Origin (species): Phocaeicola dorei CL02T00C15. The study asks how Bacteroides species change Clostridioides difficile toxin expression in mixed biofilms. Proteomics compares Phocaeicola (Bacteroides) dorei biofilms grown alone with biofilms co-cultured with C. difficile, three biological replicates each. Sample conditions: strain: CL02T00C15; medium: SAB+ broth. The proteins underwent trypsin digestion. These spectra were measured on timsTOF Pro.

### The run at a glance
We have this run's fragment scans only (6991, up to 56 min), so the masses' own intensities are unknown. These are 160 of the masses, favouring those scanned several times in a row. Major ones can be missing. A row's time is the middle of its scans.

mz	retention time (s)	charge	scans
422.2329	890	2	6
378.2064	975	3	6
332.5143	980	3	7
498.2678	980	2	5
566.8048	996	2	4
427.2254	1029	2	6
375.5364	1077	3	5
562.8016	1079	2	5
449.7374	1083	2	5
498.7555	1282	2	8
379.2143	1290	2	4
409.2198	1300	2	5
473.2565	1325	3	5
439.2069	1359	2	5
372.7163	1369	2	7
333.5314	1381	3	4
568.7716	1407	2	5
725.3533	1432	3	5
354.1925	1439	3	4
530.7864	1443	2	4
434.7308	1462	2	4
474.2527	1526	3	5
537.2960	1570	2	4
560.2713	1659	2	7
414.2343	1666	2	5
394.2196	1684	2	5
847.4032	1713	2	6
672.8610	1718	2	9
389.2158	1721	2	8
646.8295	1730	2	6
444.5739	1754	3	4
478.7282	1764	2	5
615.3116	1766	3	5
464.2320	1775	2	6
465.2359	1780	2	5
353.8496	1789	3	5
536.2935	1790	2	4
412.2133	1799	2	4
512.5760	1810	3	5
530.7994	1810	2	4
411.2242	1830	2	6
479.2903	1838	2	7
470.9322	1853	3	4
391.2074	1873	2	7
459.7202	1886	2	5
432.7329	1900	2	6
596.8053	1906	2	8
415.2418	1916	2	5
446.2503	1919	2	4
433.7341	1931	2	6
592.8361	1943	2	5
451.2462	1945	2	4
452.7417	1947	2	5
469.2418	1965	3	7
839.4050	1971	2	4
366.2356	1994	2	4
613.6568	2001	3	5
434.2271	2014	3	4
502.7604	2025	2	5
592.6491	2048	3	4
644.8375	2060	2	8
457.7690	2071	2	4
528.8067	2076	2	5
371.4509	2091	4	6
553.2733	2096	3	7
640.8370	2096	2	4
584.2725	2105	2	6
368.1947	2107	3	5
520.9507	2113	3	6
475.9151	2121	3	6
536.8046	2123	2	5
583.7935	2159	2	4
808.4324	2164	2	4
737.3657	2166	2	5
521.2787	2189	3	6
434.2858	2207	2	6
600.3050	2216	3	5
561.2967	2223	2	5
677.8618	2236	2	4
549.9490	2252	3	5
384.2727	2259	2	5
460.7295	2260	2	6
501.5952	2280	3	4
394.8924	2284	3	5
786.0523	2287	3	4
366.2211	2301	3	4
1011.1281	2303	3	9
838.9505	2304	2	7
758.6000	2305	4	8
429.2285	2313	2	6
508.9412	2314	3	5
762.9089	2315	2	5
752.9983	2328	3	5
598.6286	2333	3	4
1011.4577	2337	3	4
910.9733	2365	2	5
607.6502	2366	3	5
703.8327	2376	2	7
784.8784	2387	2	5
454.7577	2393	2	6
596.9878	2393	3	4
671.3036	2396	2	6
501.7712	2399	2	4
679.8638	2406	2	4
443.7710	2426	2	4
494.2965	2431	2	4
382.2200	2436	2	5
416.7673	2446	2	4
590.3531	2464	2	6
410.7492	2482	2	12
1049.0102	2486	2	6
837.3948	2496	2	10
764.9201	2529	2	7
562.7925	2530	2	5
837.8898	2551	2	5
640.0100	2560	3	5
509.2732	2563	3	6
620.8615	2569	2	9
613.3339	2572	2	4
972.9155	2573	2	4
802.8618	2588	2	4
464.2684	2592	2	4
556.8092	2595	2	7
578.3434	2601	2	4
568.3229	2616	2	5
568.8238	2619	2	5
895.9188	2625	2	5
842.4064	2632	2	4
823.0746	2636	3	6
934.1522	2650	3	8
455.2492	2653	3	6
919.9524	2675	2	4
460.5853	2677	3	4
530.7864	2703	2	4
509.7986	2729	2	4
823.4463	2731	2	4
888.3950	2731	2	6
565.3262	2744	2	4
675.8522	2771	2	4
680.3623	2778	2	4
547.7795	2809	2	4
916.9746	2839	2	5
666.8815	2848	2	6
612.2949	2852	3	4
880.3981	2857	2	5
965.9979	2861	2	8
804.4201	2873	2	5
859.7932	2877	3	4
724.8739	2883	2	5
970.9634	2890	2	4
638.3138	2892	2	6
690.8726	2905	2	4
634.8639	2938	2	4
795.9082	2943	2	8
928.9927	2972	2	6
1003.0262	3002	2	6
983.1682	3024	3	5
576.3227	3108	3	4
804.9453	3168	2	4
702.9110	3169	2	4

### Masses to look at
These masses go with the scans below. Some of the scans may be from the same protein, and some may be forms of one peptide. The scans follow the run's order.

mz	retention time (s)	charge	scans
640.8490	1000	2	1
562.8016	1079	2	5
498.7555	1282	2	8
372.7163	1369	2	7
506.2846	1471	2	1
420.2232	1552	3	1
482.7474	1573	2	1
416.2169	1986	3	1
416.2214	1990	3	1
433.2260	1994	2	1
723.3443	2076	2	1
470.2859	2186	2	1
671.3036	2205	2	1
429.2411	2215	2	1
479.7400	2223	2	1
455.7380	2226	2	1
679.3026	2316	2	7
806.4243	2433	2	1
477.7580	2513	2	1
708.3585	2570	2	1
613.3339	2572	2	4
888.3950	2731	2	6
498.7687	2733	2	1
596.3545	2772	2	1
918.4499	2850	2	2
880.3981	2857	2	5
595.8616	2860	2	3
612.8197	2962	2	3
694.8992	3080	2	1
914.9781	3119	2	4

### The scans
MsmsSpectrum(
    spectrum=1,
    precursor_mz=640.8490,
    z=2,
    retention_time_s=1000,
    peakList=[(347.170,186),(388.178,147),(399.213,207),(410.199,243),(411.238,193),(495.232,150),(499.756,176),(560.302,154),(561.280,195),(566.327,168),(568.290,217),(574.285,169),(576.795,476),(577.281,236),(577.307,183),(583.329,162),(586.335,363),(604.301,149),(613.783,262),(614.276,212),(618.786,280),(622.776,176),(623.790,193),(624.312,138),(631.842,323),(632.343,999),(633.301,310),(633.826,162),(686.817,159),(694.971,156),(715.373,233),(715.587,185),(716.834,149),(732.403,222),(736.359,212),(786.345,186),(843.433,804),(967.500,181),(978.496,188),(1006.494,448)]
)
Peak identities: y4 at 566.327, b5 at 586.335, b6 at 715.373, b7 at 843.433, b8 at 1006.494, a8 at 978.496, precursor-H2O(2+) at 631.842, precursor-NH3(2+) at 632.343
Rank 1: RTLTNEQYKK
Match confidence: probable, 90%
Protein: Uncharacterized protein (CE91St7_28620, A0A076J3A5)

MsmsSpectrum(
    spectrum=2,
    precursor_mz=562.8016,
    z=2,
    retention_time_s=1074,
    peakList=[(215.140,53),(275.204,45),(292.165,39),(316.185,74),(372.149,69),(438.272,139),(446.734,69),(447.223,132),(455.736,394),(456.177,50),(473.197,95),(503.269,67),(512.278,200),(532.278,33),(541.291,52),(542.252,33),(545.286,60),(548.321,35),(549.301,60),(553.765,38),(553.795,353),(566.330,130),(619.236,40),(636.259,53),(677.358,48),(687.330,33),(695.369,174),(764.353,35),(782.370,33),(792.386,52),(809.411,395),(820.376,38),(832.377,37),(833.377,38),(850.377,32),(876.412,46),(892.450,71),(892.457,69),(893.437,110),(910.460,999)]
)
Peak identities: y2 at 275.204, y3 at 438.272, y4 at 566.330, y5 at 695.369, y6 at 809.411, y7 at 910.460, y7(2+) at 455.736, y8(2+) at 512.278, b2 at 215.140, b3 at 316.185, b6 at 687.330, y4-H2O at 548.321, y4-NH3 at 549.301, y5-H2O at 677.358, y6-NH3 at 792.386, y7-H2O at 892.450, y7-NH3 at 893.437, y7-H2O(2+) at 446.734, y7-NH3(2+) at 447.223, y8-H2O(2+) at 503.269, b5-NH3 at 542.252, b7-H2O at 832.377, b7-NH3 at 833.377, precursor-H2O(2+) at 553.795, internal YK at 292.165, internal NEQ at 372.149, internal TNEQ at 473.197
Rank 1: TLTNEQYKK
Match confidence: confident, 99%
Protein: Uncharacterized protein (CE91St7_28620, A0A076J3A5)

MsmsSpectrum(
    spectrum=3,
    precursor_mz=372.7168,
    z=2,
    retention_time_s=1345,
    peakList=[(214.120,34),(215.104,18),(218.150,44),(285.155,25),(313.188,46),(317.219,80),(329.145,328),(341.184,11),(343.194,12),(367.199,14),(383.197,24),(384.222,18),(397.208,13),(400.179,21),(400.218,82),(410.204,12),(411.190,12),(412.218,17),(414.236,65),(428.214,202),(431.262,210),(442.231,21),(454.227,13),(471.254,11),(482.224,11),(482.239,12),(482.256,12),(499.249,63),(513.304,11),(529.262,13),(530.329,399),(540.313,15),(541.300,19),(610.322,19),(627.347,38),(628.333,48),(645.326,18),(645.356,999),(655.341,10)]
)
Peak identities: y2 at 218.150, y3 at 317.219, y4 at 431.262, y5 at 530.329, y6 at 645.356, b2 at 215.104, b4 at 428.214, y4-NH3 at 414.236, y5-NH3 at 513.304, y6-H2O at 627.347, y6-NH3 at 628.333, b4-H2O at 410.204, b4-NH3 at 411.190, a4 at 400.218, internal VN at 214.120, internal NVA at 285.155, internal VNV at 313.188, internal DVN at 329.145, internal VNVA at 384.222
Rank 1: VDVNVAK
Match confidence: confident, 99%
Protein: Uncharacterized protein (CE91St7_28620, A0A076J3A5)

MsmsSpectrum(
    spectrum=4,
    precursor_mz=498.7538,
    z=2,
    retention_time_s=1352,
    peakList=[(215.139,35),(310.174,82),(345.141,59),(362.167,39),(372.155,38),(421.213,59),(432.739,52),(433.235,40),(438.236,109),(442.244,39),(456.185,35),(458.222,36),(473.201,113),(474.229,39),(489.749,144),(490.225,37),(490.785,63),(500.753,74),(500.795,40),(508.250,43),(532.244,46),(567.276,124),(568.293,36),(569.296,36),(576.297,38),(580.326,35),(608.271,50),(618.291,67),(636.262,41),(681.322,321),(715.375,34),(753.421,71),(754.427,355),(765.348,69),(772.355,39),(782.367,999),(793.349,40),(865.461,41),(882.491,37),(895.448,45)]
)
Against scan 2, this peptide measures about 128.10 Da lighter. The peaks in common include scan 2's b2. Shifted by that mass: scan 2's y3 to 310.174 (y2 here), y4 to 438.236 (y3 here), y5 to 567.276 (y4 here), y6 to 681.322 (y5 here), y7 to 782.367 (y6 here).
Peak identities: y2 at 310.174, y3 at 438.236, y4 at 567.276, y5 at 681.322, y6 at 782.367, y7 at 895.448, b2 at 215.139, y3-NH3 at 421.213, y6-NH3 at 765.348, precursor-H2O(2+) at 489.749, internal TNE at 345.141, internal LTNE at 458.222, internal TNEQ at 473.201
Rank 1: TLTNEQYK
Match confidence: confident, 99%
Protein: Uncharacterized protein (CE91St7_28620, A0A076J3A5)

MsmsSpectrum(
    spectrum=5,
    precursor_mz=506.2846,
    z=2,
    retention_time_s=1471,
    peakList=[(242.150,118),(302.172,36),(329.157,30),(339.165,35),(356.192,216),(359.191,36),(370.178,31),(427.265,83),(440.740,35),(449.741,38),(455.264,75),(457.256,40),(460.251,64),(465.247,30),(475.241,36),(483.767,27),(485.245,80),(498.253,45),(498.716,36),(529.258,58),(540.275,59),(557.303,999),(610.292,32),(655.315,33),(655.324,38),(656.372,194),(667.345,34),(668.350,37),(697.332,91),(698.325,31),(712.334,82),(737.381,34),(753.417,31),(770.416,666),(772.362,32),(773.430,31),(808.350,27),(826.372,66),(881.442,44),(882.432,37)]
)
Peak identities: y4 at 460.251, y5 at 557.303, y6 at 656.372, y7 at 770.416, y8(2+) at 449.741, b2 at 242.150, b3 at 356.192, b4 at 455.264, y5-NH3 at 540.275, y8-NH3 at 881.442, y8-H2O(2+) at 440.740, b3-NH3 at 339.165, a4 at 427.265
Rank 1: LQNVPTSPR
Match confidence: confident, 99%
Protein: Large ribosomal subunit protein uL22 (rplV, A0A076IZ53)

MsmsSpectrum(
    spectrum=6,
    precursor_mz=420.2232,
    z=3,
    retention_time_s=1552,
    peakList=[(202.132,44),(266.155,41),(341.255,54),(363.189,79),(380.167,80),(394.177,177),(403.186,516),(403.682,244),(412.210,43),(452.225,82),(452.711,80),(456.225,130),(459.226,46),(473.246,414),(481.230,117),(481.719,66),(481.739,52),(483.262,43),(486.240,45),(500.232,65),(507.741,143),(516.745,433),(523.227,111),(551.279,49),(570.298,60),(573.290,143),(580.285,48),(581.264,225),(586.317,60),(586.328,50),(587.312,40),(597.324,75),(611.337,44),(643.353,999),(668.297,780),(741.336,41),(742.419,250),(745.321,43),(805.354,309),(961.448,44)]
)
Peak identities: y3 at 452.225, y4 at 581.264, y5 at 668.297, y6 at 805.354, y6(2+) at 403.186, y7(2+) at 452.711, y8 at 961.448, y8(2+) at 481.230, y9(2+) at 516.745, y10(2+) at 573.290, y6-H2O(2+) at 394.177, y9-H2O(2+) at 507.741
Rank 1: LIAGVHSEYNR
Match confidence: confident, 99%
Protein: DUF6242 domain-containing protein (F2Y51_07085, A0A4Q5HVW2)

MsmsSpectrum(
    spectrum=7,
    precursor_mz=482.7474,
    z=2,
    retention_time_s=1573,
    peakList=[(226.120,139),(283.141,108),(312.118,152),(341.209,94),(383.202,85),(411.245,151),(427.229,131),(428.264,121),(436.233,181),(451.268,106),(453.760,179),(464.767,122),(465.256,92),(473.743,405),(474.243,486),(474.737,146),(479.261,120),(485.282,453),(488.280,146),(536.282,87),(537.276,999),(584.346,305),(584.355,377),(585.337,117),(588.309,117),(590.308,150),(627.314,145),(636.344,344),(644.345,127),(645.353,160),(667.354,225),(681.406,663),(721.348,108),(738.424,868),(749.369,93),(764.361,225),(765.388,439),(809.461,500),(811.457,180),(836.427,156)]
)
Peak identities: y3 at 436.233, y4 at 537.276, y5 at 636.344, y6 at 765.388, y6(2+) at 383.202, y7 at 836.427, b3-NH3 at 312.118, precursor-H2O(2+) at 473.743, precursor-H2O(2+) isotope at 474.243
Rank 1: QAEVTNFR
Match confidence: confident, 99%
Protein: Uncharacterized protein (FSA04_03755, A0A5C6LDT3)

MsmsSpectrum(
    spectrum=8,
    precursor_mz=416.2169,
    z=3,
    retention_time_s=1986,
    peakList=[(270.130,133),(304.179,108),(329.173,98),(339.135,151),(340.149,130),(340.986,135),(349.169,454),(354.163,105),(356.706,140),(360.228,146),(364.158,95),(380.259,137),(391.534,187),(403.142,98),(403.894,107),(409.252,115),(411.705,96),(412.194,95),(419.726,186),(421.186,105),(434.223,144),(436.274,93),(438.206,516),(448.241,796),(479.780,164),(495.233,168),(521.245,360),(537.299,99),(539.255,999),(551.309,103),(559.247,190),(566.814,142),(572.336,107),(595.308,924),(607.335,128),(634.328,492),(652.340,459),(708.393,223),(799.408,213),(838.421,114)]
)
Peak identities: y3 at 349.169, y4 at 448.241, y5 at 595.308, y6 at 708.393, b3 at 339.135, b4 at 438.206, b5 at 539.255, b5(2+) at 270.130, b6 at 652.340, b7 at 799.408, b4-NH3 at 421.186, b5-H2O at 521.245, b6-H2O at 634.328, internal LFV at 360.228
Rank 1: SNHVTLFVDSK
Match confidence: confident, 99%
Protein: Large ribosomal subunit protein uL22 (rplV, A0A076IZ53)

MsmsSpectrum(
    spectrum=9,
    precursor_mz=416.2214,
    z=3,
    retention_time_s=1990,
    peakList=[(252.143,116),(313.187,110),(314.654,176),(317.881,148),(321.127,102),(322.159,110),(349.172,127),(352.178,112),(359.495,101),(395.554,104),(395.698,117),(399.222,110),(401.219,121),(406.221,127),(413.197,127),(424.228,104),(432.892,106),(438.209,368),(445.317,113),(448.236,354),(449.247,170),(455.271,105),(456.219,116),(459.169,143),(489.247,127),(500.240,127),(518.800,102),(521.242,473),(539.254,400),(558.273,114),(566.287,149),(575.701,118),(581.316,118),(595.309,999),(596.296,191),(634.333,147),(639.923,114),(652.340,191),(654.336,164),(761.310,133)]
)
The same precursor as scan 8 and at about the same time. Shared peaks include scan 8's b4, b5, b6, y3, y4 and y5.
Peak identities: y3 at 349.172, y4 at 448.236, y5 at 595.309, b4 at 438.209, b5 at 539.254, b6 at 652.340, b3-H2O at 321.127, b5-H2O at 521.242, b6-H2O at 634.333
Rank 1: SNHVTLFVDSK
Match confidence: confident, 99%
Protein: Large ribosomal subunit protein uL22 (rplV, A0A076IZ53)

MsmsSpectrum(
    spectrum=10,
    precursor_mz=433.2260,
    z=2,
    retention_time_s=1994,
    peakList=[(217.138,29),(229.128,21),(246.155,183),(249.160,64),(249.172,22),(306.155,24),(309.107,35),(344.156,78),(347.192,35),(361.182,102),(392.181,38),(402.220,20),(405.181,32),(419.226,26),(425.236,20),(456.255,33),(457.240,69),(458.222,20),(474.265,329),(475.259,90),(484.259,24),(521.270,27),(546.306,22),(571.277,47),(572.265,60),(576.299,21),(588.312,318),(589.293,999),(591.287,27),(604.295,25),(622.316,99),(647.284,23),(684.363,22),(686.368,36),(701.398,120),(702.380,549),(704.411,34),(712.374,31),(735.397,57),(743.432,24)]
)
Peak identities: y2 at 246.155, y3 at 361.182, y4 at 474.265, y5 at 589.293, y6 at 702.380, b3 at 392.181, y2-NH3 at 229.128, y3-NH3 at 344.156, y4-H2O at 456.255, y4-NH3 at 457.240, y5-H2O at 571.277, y5-NH3 at 572.265, y6-H2O at 684.363, a2 at 249.160
Rank 1: YLN[Deamidated]LDAR
Match confidence: confident, 99%
Protein: Uncharacterized protein (CE91St7_28620, A0A076J3A5)

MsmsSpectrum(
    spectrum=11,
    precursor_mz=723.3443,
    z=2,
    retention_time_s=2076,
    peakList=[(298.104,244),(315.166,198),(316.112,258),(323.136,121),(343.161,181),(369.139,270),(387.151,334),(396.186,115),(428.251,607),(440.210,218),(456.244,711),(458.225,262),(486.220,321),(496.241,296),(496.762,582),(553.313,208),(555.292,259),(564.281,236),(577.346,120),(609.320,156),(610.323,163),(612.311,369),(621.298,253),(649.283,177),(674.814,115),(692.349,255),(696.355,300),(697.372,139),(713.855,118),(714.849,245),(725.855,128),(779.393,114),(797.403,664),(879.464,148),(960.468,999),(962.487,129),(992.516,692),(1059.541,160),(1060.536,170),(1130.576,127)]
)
Peak identities: y4 at 496.241, y5 at 609.320, y6 at 696.355, y7 at 797.403, y8 at 960.468, y9 at 1059.541, y10 at 1130.576, b3 at 316.112, b4 at 387.151, b5 at 486.220, b6 at 649.283, y7-H2O at 779.393, b3-H2O at 298.104, b4-H2O at 369.139, a5 at 458.225, y9 isotope at 1060.536
Rank 1: EGEAVYTSIGYEK
Match confidence: confident, 99%
Protein: Redoxin domain-containing protein (CE91St7_05260, A0A076IY34)

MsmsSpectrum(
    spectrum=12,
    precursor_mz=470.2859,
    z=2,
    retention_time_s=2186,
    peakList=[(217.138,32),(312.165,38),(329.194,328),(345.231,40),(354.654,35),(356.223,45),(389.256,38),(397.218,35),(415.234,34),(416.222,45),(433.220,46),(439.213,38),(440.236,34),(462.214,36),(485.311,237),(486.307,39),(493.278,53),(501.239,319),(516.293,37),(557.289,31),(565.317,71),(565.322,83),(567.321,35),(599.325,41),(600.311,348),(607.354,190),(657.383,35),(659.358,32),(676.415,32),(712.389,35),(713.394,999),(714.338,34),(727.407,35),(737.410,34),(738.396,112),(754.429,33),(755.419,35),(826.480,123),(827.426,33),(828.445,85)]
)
Peak identities: y3 at 329.194, y5 at 501.239, y6 at 600.311, y7 at 713.394, y8 at 826.480, y3-NH3 at 312.165
Rank 1: IILVGDPGR
Match confidence: confident, 99%
Protein: Uridine phosphorylase (QNN11_15360, A0AA95KLZ3)

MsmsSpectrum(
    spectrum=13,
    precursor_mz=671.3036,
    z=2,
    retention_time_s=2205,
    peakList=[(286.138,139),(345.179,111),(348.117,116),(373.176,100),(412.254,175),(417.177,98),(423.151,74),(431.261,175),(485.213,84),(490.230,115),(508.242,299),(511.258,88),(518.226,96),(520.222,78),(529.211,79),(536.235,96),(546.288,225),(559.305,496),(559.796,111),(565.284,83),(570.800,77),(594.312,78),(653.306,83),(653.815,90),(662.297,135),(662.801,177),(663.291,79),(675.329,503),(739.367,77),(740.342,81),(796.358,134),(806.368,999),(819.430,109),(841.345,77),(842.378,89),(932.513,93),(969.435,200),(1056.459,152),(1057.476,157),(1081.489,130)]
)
Peak identities: y4 at 431.261, y5 at 546.288, y6 at 675.329, y7 at 806.368, y8 at 969.435, y8(2+) at 485.213, y9 at 1056.459, b3 at 286.138, b4 at 373.176, b5 at 536.235, y9-NH3(2+) at 520.222, b5-H2O at 518.226, a4 at 345.179, a5 at 508.242, precursor-H2O(2+) at 662.297, precursor-H2O(2+) isotope at 662.801
Rank 1: GLDSYMEDVANK
Match confidence: confident, 99%
Protein: Uncharacterized protein (CE91St7_28620, A0A076J3A5)

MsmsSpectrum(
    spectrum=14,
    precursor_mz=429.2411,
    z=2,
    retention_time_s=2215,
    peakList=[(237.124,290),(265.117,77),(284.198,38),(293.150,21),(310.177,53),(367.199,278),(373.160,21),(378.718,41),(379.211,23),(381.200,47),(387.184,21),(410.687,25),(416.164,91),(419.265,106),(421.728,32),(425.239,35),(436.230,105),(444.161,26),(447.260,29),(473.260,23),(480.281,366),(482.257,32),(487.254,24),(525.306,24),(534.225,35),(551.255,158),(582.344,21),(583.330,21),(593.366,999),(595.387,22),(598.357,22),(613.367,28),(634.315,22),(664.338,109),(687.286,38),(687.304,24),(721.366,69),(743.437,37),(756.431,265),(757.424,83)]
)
Peak identities: y2 at 310.177, y3 at 367.199, y4 at 480.281, y5 at 593.366, y6 at 756.431, y6(2+) at 378.718, b2 at 265.117, y2-NH3 at 293.150, a2 at 237.124, internal LLG at 284.198, internal YLLG at 447.260
Rank 1: TYLLGYK
Match confidence: confident, 99%
Protein: Lipoprotein (DWW04_22265, A0A076IYN6)

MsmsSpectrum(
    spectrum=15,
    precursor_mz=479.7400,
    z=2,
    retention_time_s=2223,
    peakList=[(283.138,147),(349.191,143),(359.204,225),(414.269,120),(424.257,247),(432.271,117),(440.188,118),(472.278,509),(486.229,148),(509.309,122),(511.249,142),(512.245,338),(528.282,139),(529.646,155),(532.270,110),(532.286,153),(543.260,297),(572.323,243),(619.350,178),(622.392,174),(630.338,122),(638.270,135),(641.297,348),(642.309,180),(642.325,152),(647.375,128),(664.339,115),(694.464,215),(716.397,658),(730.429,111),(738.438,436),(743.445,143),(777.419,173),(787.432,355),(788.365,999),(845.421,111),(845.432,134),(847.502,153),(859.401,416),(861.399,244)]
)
Peak identities: y3 at 349.191, y5 at 641.297, y6 at 788.365, y7 at 859.401
Rank 1: VAFEYAMK
Match confidence: confident, 99%
Protein: 3-isopropylmalate dehydrogenase (leuB, A0AA95KPQ2)

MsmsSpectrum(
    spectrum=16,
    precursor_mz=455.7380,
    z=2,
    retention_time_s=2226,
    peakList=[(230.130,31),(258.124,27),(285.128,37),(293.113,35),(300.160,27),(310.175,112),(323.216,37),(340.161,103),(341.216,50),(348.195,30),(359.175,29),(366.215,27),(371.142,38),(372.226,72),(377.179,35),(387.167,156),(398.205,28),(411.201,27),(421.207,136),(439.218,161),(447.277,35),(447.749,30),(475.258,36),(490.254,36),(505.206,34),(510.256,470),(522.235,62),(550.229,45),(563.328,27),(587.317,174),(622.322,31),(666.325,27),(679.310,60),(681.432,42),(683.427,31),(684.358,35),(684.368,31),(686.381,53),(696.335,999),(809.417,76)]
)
Peak identities: y2 at 310.175, y3 at 439.218, y4 at 510.256, y5 at 696.335, y6 at 809.417, y3-H2O at 421.207, y5-NH3 at 679.310, y5-NH3(2+) at 340.161, internal WA-CO at 230.130, internal WA at 258.124, internal EY at 293.113, internal WAE at 387.167, internal WAEY at 550.229
Rank 1: TLWAEYK
Match confidence: confident, 99%
Protein: Redoxin domain-containing protein (CE91St7_05260, A0A076IY34)

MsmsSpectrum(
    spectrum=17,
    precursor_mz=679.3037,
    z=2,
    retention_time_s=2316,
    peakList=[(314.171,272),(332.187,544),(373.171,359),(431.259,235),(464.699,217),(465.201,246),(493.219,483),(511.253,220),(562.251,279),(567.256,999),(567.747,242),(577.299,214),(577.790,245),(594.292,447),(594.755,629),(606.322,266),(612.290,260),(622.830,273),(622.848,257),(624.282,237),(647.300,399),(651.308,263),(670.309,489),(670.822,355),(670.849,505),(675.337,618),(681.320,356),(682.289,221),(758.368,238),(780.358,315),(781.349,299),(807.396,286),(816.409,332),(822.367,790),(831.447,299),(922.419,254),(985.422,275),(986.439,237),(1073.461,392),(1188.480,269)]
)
Against scan 13, the neutral mass is about 16.00 Da heavier. Shared peaks include scan 13's b4, y4 and y6. Moved by the same mass, divided by the ion's charge: scan 13's y7 to 822.367, y8 to 985.422, y8(2+) to 493.219.
Peak identities: y3 at 332.187, y4 at 431.259, y6 at 675.337, y7 at 822.367, y8 at 985.422, y8(2+) at 493.219, b4 at 373.171, y7-CH4SO at 758.368, precursor-CH4SO(2+) at 647.300
Rank 1: GLDSYM[Oxidation]EDVANK
Match confidence: probable, 90%
Protein: Uncharacterized protein (CE91St7_28620, A0A076J3A5)

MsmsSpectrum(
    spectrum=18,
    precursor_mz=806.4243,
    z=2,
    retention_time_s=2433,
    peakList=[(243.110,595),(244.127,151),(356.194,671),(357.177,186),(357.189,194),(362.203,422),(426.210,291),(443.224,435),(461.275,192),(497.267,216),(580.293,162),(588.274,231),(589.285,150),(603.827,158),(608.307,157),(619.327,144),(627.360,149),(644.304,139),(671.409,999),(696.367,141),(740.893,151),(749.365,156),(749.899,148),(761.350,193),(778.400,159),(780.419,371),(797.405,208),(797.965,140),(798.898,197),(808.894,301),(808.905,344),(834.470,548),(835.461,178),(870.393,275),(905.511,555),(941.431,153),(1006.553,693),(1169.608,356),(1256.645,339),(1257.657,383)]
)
Peak identities: y3 at 362.203, y4 at 461.275, y6 at 671.409, y7 at 834.470, y8 at 905.511, y9 at 1006.553, y10 at 1169.608, y11 at 1256.645, b2 at 243.110, b3 at 356.194, b4 at 443.224, b8 at 941.431, y2-NH3 at 244.127, y13-NH3(2+) at 740.893, b5-H2O at 588.274, b7-NH3 at 761.350, precursor-H2O(2+) at 797.405, y11 isotope at 1257.657
Rank 1: NQLSYTAYPLVTNK
Match confidence: possible, 50%
Lower-ranked matches: NQISYTAYPLVTNK (possible, 50%)
Protein: DUF6242 domain-containing protein (F2Y51_07085, A0A4Q5HVW2)

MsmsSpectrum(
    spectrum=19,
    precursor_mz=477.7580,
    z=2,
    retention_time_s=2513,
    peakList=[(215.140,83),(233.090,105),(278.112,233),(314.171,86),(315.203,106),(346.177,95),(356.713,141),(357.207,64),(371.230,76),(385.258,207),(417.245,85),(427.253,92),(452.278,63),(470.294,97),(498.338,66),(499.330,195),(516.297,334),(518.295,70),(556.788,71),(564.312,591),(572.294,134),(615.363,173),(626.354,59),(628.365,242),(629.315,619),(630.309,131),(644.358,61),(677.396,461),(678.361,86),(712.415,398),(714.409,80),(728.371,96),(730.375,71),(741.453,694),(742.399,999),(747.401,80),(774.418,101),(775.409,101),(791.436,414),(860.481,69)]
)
Peak identities: y3 at 417.245, y4 at 564.312, y5 at 677.396, y6 at 791.436, b2 at 278.112, y6-NH3 at 774.418
Rank 1: YNLFIER
Match confidence: confident, 99%
Protein: DUF4738 domain-containing protein (FSA04_09685, A0A1Y4PQ60)

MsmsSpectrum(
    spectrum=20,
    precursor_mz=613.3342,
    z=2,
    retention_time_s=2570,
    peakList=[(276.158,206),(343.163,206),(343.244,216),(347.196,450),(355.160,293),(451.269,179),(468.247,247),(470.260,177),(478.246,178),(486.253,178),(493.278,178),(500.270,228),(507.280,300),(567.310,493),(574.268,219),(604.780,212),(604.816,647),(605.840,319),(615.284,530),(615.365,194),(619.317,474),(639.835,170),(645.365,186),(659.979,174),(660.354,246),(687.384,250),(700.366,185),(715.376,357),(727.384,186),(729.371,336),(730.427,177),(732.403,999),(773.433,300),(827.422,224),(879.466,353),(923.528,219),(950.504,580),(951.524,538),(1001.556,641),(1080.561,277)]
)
Peak identities: y2 at 276.158, y3 at 347.196, b5 at 619.317, b6 at 732.403, b7 at 879.466, b8 at 950.504, b6-NH3 at 715.376, precursor-NH3(2+) at 604.816
Rank 1: REVFSLFAEK
Match confidence: probable, 90%
Protein: Redoxin domain-containing protein (CE91St7_05260, A0A076IY34)

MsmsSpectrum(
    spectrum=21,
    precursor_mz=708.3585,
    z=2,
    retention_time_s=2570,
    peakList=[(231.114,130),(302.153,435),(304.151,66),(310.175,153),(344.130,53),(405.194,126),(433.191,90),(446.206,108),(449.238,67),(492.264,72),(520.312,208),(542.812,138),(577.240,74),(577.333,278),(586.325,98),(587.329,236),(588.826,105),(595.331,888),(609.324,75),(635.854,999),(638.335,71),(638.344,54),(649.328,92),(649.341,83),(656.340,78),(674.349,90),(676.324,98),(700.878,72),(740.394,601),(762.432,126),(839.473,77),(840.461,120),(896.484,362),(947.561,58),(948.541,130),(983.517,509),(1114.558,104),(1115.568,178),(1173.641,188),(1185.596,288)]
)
Peak identities: y2 at 310.175, y4 at 520.312, y5 at 577.333, y6 at 740.394, y7 at 839.473, y8 at 896.484, y9 at 983.517, y9(2+) at 492.264, y10 at 1114.558, y11 at 1185.596, b2 at 231.114, b3 at 302.153, b4 at 433.191, b6 at 577.240
Rank 1: VMAMSGVYGPIYK
Match confidence: confident, 99%
Protein: DUF6242 domain-containing protein (F2Y51_07085, A0A4Q5HVW2)

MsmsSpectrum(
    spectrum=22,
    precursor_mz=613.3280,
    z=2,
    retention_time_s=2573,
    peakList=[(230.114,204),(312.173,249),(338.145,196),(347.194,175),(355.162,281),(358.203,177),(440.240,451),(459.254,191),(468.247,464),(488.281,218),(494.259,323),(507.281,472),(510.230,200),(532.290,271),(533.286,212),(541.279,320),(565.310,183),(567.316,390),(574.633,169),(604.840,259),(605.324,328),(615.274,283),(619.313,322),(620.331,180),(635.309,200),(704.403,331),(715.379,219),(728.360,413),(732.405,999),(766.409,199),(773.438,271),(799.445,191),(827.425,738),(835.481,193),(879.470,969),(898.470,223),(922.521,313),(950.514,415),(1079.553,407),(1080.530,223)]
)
The same precursor as scan 20 and at about the same time. Recurring here: that scan's b5, b6, b7, b8 and y3.
Peak identities: y3 at 347.194, y4 at 494.259, b4 at 532.290, b5 at 619.313, b6 at 732.405, b7 at 879.470, b7(2+) at 440.240, b8 at 950.514, b9 at 1079.553, y8-H2O at 922.521, b6-NH3 at 715.379
Rank 1: REVFSLFAEK
Match confidence: probable, 90%
Protein: Redoxin domain-containing protein (CE91St7_05260, A0A076IY34)

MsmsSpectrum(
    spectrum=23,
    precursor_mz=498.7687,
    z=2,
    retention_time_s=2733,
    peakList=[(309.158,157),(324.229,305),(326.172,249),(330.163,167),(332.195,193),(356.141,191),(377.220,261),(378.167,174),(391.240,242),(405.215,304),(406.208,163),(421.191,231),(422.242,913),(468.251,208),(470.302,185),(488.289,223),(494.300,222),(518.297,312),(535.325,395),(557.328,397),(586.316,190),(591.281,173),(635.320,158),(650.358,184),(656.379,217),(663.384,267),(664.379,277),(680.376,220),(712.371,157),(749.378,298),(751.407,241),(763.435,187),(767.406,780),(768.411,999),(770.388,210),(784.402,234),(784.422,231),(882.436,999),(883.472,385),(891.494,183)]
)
Peak identities: -
Rank 1: not identified

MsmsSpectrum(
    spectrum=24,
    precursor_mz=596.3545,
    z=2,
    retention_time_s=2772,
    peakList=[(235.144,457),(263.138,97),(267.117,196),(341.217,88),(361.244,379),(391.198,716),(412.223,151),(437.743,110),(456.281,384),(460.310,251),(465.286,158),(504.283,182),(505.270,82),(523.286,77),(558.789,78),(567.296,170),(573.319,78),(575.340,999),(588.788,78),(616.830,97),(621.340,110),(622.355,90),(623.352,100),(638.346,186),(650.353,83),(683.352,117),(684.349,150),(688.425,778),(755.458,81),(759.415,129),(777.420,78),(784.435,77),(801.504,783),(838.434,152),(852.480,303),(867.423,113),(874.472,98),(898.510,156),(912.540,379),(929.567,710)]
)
Peak identities: y3 at 361.244, y4 at 460.310, y5 at 575.340, y6 at 688.425, y7 at 801.504, y8 at 929.567, y8(2+) at 465.286, b2 at 263.138, b3 at 391.198, b4 at 504.283, y8-NH3 at 912.540, y8-H2O(2+) at 456.281, a2 at 235.144, internal VQL at 341.217
Rank 1: YVQLLN[Deamidated]VTLK
Match confidence: confident, 99%
Protein: Uncharacterized protein (CE91St7_28620, A0A076J3A5)

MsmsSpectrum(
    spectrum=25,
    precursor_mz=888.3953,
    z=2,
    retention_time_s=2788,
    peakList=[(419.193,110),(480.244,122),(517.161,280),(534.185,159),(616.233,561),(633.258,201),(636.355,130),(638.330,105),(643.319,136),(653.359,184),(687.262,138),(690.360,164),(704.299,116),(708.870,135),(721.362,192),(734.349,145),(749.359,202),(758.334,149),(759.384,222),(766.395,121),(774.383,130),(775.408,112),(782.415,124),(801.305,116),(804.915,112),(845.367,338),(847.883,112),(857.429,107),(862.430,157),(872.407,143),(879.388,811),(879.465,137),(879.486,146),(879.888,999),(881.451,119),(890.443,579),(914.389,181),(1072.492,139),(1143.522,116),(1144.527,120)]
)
Peak identities: y4 at 480.244, y6 at 758.334, y7 at 845.367, y9 at 1072.492, y10 at 1143.522, b4 at 534.185, b5 at 633.258, b6 at 704.299, b4-NH3 at 517.161, b5-NH3 at 616.233, b6-NH3 at 687.262, b7-NH3 at 801.305, b8-NH3 at 914.389, precursor-H2O(2+) at 879.388, precursor-NH3(2+) at 879.888, y10 isotope at 1144.527
Rank 1: QM[Oxidation]EEVANISDYFADK
Match confidence: confident, 99%
Protein: Uncharacterized protein (CE91St7_28620, A0A076J3A5)

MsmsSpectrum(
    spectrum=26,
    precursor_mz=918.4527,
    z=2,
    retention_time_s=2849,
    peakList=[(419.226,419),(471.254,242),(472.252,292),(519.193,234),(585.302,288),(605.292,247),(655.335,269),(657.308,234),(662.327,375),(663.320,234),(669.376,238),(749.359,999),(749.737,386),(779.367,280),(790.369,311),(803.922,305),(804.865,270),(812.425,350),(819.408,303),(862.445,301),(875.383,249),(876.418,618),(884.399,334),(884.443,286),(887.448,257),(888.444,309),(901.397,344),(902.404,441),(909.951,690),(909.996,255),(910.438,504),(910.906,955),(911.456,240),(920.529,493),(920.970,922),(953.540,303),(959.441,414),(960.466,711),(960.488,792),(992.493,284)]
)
Peak identities: y7 at 790.369, y9 at 960.466, b7 at 876.418, precursor-NH3(2+) at 909.951
Rank 1: QMFLQEVGLEESGVNR
Match confidence: possible, 60%
Lower-ranked matches: anything else (possible, 40%)
Protein: Ribosome-binding ATPase YchF (ychF, A0A076J2Q7), if the peptide is right

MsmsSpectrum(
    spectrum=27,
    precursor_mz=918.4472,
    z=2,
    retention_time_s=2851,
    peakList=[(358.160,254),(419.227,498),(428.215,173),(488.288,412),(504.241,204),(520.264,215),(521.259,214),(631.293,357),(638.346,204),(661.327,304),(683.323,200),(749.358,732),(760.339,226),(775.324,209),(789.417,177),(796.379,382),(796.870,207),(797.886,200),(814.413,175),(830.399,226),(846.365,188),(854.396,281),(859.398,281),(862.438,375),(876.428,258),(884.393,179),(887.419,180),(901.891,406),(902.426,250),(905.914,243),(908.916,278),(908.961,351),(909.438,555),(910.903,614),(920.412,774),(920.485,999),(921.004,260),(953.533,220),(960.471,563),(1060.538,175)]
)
Peak identities: y6 at 661.327, y9 at 960.471, b4 at 520.264, b7 at 876.428, y10-H2O(2+) at 521.259, b5-NH3 at 631.293, b6-NH3 at 760.339, b7-NH3 at 859.398, precursor-H2O(2+) at 909.438
Rank 1: QMFLQEVGLEESGVNR
Match confidence: possible, 60%
Lower-ranked matches: anything else (possible, 40%)
Protein: Ribosome-binding ATPase YchF (ychF, A0A076J2Q7), if the peptide is right

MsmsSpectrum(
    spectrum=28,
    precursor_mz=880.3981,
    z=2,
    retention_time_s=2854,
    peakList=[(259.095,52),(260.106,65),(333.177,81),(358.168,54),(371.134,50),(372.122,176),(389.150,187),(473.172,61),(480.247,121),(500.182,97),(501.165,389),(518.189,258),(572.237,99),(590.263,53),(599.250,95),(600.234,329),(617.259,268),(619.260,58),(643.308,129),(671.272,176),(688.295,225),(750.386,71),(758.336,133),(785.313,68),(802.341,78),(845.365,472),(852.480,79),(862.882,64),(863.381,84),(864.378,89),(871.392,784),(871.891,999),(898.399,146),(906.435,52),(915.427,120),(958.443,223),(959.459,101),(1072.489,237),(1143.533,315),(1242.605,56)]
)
Compared with scan 25, the neutral mass is about 15.99 Da lighter. The peaks in common include that scan's y4, y6, y7, y9 and y10. Shifted by that mass: scan 25's b4 to 518.189, b5 to 617.259, b6 to 688.295.
Peak identities: y3 at 333.177, y4 at 480.247, y5 at 643.308, y6 at 758.336, y7 at 845.365, y8 at 958.443, y9 at 1072.489, y10 at 1143.533, y11 at 1242.605, b2 at 260.106, b3 at 389.150, b4 at 518.189, b5 at 617.259, b6 at 688.295, b7 at 802.341, b8 at 915.427, b3-H2O at 371.134, b3-NH3 at 372.122, b4-H2O at 500.182, b4-NH3 at 501.165, b5-H2O at 599.250, b5-NH3 at 600.234, b6-NH3 at 671.272, b7-NH3 at 785.313, b8-NH3 at 898.399, precursor-H2O(2+) at 871.392, precursor-NH3(2+) at 871.891, internal EE at 259.095
Rank 1: QMEEVANISDYFADK
Match confidence: confident, 99%
Protein: Uncharacterized protein (CE91St7_28620, A0A076J3A5)

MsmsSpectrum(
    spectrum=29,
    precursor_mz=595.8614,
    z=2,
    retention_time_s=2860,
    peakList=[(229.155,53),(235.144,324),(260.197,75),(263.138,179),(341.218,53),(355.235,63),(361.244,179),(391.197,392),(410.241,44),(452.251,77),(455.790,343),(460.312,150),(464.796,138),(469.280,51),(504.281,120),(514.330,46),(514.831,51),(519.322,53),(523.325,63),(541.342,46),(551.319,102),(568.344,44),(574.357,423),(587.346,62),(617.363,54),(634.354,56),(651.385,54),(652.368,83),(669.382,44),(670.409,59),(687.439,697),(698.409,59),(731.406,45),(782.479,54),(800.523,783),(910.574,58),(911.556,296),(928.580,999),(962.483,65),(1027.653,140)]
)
Compared with scan 24, this peptide measures about 0.99 Da lighter. Recurring here: scan 24's b2, b3, b4, y3 and y4. Shifted by that mass, divided by the ion's charge: scan 24's y5 to 574.357, y6 to 687.439, y7 to 800.523, y8 to 928.580, y8(2+) to 464.796.
Peak identities: y2 at 260.197, y3 at 361.244, y4 at 460.312, y5 at 574.357, y6 at 687.439, y7 at 800.523, y8 at 928.580, y8(2+) at 464.796, y9 at 1027.653, y9(2+) at 514.330, b2 at 263.138, b3 at 391.197, b4 at 504.281, b5 at 617.363, b6 at 731.406, y6-NH3 at 670.409, y8-H2O at 910.574, y8-NH3 at 911.556, y8-H2O(2+) at 455.790, a2 at 235.144, precursor-NH3(2+) at 587.346, internal VQL at 341.218, internal QLL at 355.235, internal QLLN at 469.280, y9(2+) isotope at 514.831
Rank 1: YVQLLNVTLK
Match confidence: confident, 99%
Protein: Uncharacterized protein (CE91St7_28620, A0A076J3A5)

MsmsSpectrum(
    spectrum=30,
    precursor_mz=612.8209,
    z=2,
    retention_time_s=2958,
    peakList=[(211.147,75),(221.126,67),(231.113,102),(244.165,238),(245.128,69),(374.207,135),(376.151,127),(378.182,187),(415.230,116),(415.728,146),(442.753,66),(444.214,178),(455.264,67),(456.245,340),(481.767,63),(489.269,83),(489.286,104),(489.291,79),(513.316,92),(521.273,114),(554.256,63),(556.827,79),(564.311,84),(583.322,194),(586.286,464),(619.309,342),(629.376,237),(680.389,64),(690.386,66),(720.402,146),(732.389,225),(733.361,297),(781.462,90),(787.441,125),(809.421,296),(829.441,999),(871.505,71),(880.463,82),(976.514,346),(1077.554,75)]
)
Peak identities: y2 at 244.165, y4 at 456.245, y5 at 619.309, y6 at 732.389, y7 at 829.441, y7(2+) at 415.230, y8 at 976.514, y9 at 1077.554, b2-H2O at 231.113, b3-H2O at 378.182, a2 at 221.126, internal FP at 245.128, internal PLY at 374.207, internal YPD at 376.151, internal FPLY at 521.273, internal PLYPD at 586.286
Rank 1: FTFPLYPDPK
Match confidence: confident, 99%
Protein: Redoxin domain-containing protein (CE91St7_05260, A0A076IY34)

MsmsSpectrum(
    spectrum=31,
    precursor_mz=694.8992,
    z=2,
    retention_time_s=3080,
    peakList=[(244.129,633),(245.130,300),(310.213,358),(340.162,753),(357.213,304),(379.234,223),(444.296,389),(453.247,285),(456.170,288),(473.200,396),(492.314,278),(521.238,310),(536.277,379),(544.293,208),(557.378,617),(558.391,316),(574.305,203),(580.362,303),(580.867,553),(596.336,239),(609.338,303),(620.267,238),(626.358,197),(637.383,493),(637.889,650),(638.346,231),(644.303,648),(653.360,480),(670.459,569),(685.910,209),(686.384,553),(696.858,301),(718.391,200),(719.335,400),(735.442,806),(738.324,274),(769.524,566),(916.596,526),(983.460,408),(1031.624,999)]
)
Peak identities: y4 at 444.296, y5 at 557.378, y6 at 670.459, y7 at 769.524, y8 at 916.596, y9 at 1031.624, y10(2+) at 580.362, y11(2+) at 637.383, b4 at 473.200, b5 at 620.267, b6 at 719.335, b3-H2O at 340.162, b4-NH3 at 456.170, precursor-NH3(2+) at 686.384, internal KD at 244.129, y11(2+) isotope at 637.889
Rank 1: DNKDFVLLVIGR
Match confidence: confident, 99%
Protein: Redoxin domain-containing protein (CE91St7_05260, A0A076IY34)

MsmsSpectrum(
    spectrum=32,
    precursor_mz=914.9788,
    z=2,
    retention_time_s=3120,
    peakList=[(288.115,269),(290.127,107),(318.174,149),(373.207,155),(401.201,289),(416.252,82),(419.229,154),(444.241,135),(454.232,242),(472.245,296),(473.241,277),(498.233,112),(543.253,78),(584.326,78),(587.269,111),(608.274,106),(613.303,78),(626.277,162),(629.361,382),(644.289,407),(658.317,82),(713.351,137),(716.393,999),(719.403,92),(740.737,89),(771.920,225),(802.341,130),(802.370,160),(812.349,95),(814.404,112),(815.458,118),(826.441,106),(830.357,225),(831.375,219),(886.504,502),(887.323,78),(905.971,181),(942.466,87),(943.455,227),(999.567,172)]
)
Peak identities: y3 at 318.174, y4 at 419.229, y6 at 629.361, y7 at 716.393, y8 at 815.458, y9 at 886.504, y10 at 999.567, b3 at 288.115, b4 at 401.201, b5 at 472.245, b7 at 644.289, b8 at 830.357, b9 at 943.455, y11-H2O(2+) at 584.326, b5-H2O at 454.232, b7-H2O at 626.277, b8-H2O at 812.349, a4 at 373.207, a5 at 444.241, a8 at 802.370, precursor-H2O(2+) at 905.971
Rank 1: TADLAGDWLAVSPLTGNK
Match confidence: confident, 99%
Protein: BACON domain-containing protein (DWW04_08635, A0A412ZCU8)

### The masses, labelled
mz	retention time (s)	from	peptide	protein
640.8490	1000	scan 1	RTLTNEQYKK	Uncharacterized protein (A0A076J3A5)
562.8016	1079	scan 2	TLTNEQYKK	Uncharacterized protein (A0A076J3A5)
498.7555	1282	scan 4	TLTNEQYK	Uncharacterized protein (A0A076J3A5)
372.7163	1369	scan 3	VDVNVAK	Uncharacterized protein (A0A076J3A5)
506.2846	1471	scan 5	LQNVPTSPR	rplV
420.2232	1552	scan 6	LIAGVHSEYNR	DUF6242 domain-containing protein (A0A4Q5HVW2)
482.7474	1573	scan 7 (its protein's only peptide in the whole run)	QAEVTNFR	Uncharacterized protein (A0A5C6LDT3) (rests on one peptide)
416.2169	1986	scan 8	SNHVTLFVDSK	rplV
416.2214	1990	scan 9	SNHVTLFVDSK	rplV
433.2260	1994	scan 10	YLN[Deamidated]LDAR	Uncharacterized protein (A0A076J3A5)
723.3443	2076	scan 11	EGEAVYTSIGYEK	Redoxin domain-containing protein (A0A076IY34)
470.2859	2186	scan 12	IILVGDPGR	Uridine phosphorylase (A0AA95KLZ3)
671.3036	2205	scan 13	GLDSYMEDVANK	Uncharacterized protein (A0A076J3A5)
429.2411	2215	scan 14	TYLLGYK	Lipoprotein (A0A076IYN6)
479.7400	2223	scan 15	VAFEYAMK	leuB
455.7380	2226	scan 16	TLWAEYK	Redoxin domain-containing protein (A0A076IY34)
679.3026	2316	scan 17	GLDSYM[Oxidation]EDVANK	Uncharacterized protein (A0A076J3A5)
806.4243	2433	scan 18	NQLSYTAYPLVTNK (I or L uncertain)	DUF6242 domain-containing protein (A0A4Q5HVW2)
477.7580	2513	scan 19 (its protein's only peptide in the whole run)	YNLFIER	DUF4738 domain-containing protein (A0A1Y4PQ60) (rests on one peptide)
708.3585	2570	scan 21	VMAMSGVYGPIYK	DUF6242 domain-containing protein (A0A4Q5HVW2)
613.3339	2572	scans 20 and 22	REVFSLFAEK	Redoxin domain-containing protein (A0A076IY34)
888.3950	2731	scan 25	QM[Oxidation]EEVANISDYFADK	Uncharacterized protein (A0A076J3A5)
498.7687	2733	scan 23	no label	-
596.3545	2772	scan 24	YVQLLN[Deamidated]VTLK	Uncharacterized protein (A0A076J3A5)
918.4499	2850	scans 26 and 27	QMFLQEVGLEESGVNR (uncertain)	ychF, if the peptide is right
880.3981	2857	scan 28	QMEEVANISDYFADK	Uncharacterized protein (A0A076J3A5)
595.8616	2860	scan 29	YVQLLNVTLK	Uncharacterized protein (A0A076J3A5)
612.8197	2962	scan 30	FTFPLYPDPK	Redoxin domain-containing protein (A0A076IY34)
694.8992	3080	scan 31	DNKDFVLLVIGR	Redoxin domain-containing protein (A0A076IY34)
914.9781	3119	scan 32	TADLAGDWLAVSPLTGNK	BACON domain-containing protein (A0A412ZCU8)

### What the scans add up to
- Scans 1, 2, 3, 4, 10, 13, 17, 24, 25, 28 and 29: 8 peptides of Uncharacterized protein (CE91St7_28620, A0A076J3A5). These scans cover residues 31-37, 41-62, 91-110 and 113-124 of its 124 residues.
- Scans 5, 8 and 9: 2 peptides of Large ribosomal subunit protein uL22 (rplV, A0A076IZ53). These scans cover residues 24-32 and 119-129 of its 136 residues.
- Scans 6, 18 and 21: 3 peptides of DUF6242 domain-containing protein (F2Y51_07085, A0A4Q5HVW2). These scans cover residues 135-147, 262-272 and 305-318 of its 465 residues.
- Scans 11, 16, 20, 22, 30 and 31: 5 peptides of Redoxin domain-containing protein (CE91St7_05260, A0A076IY34). These scans cover residues 75-93, 109-128 and 139-151 of its 166 residues.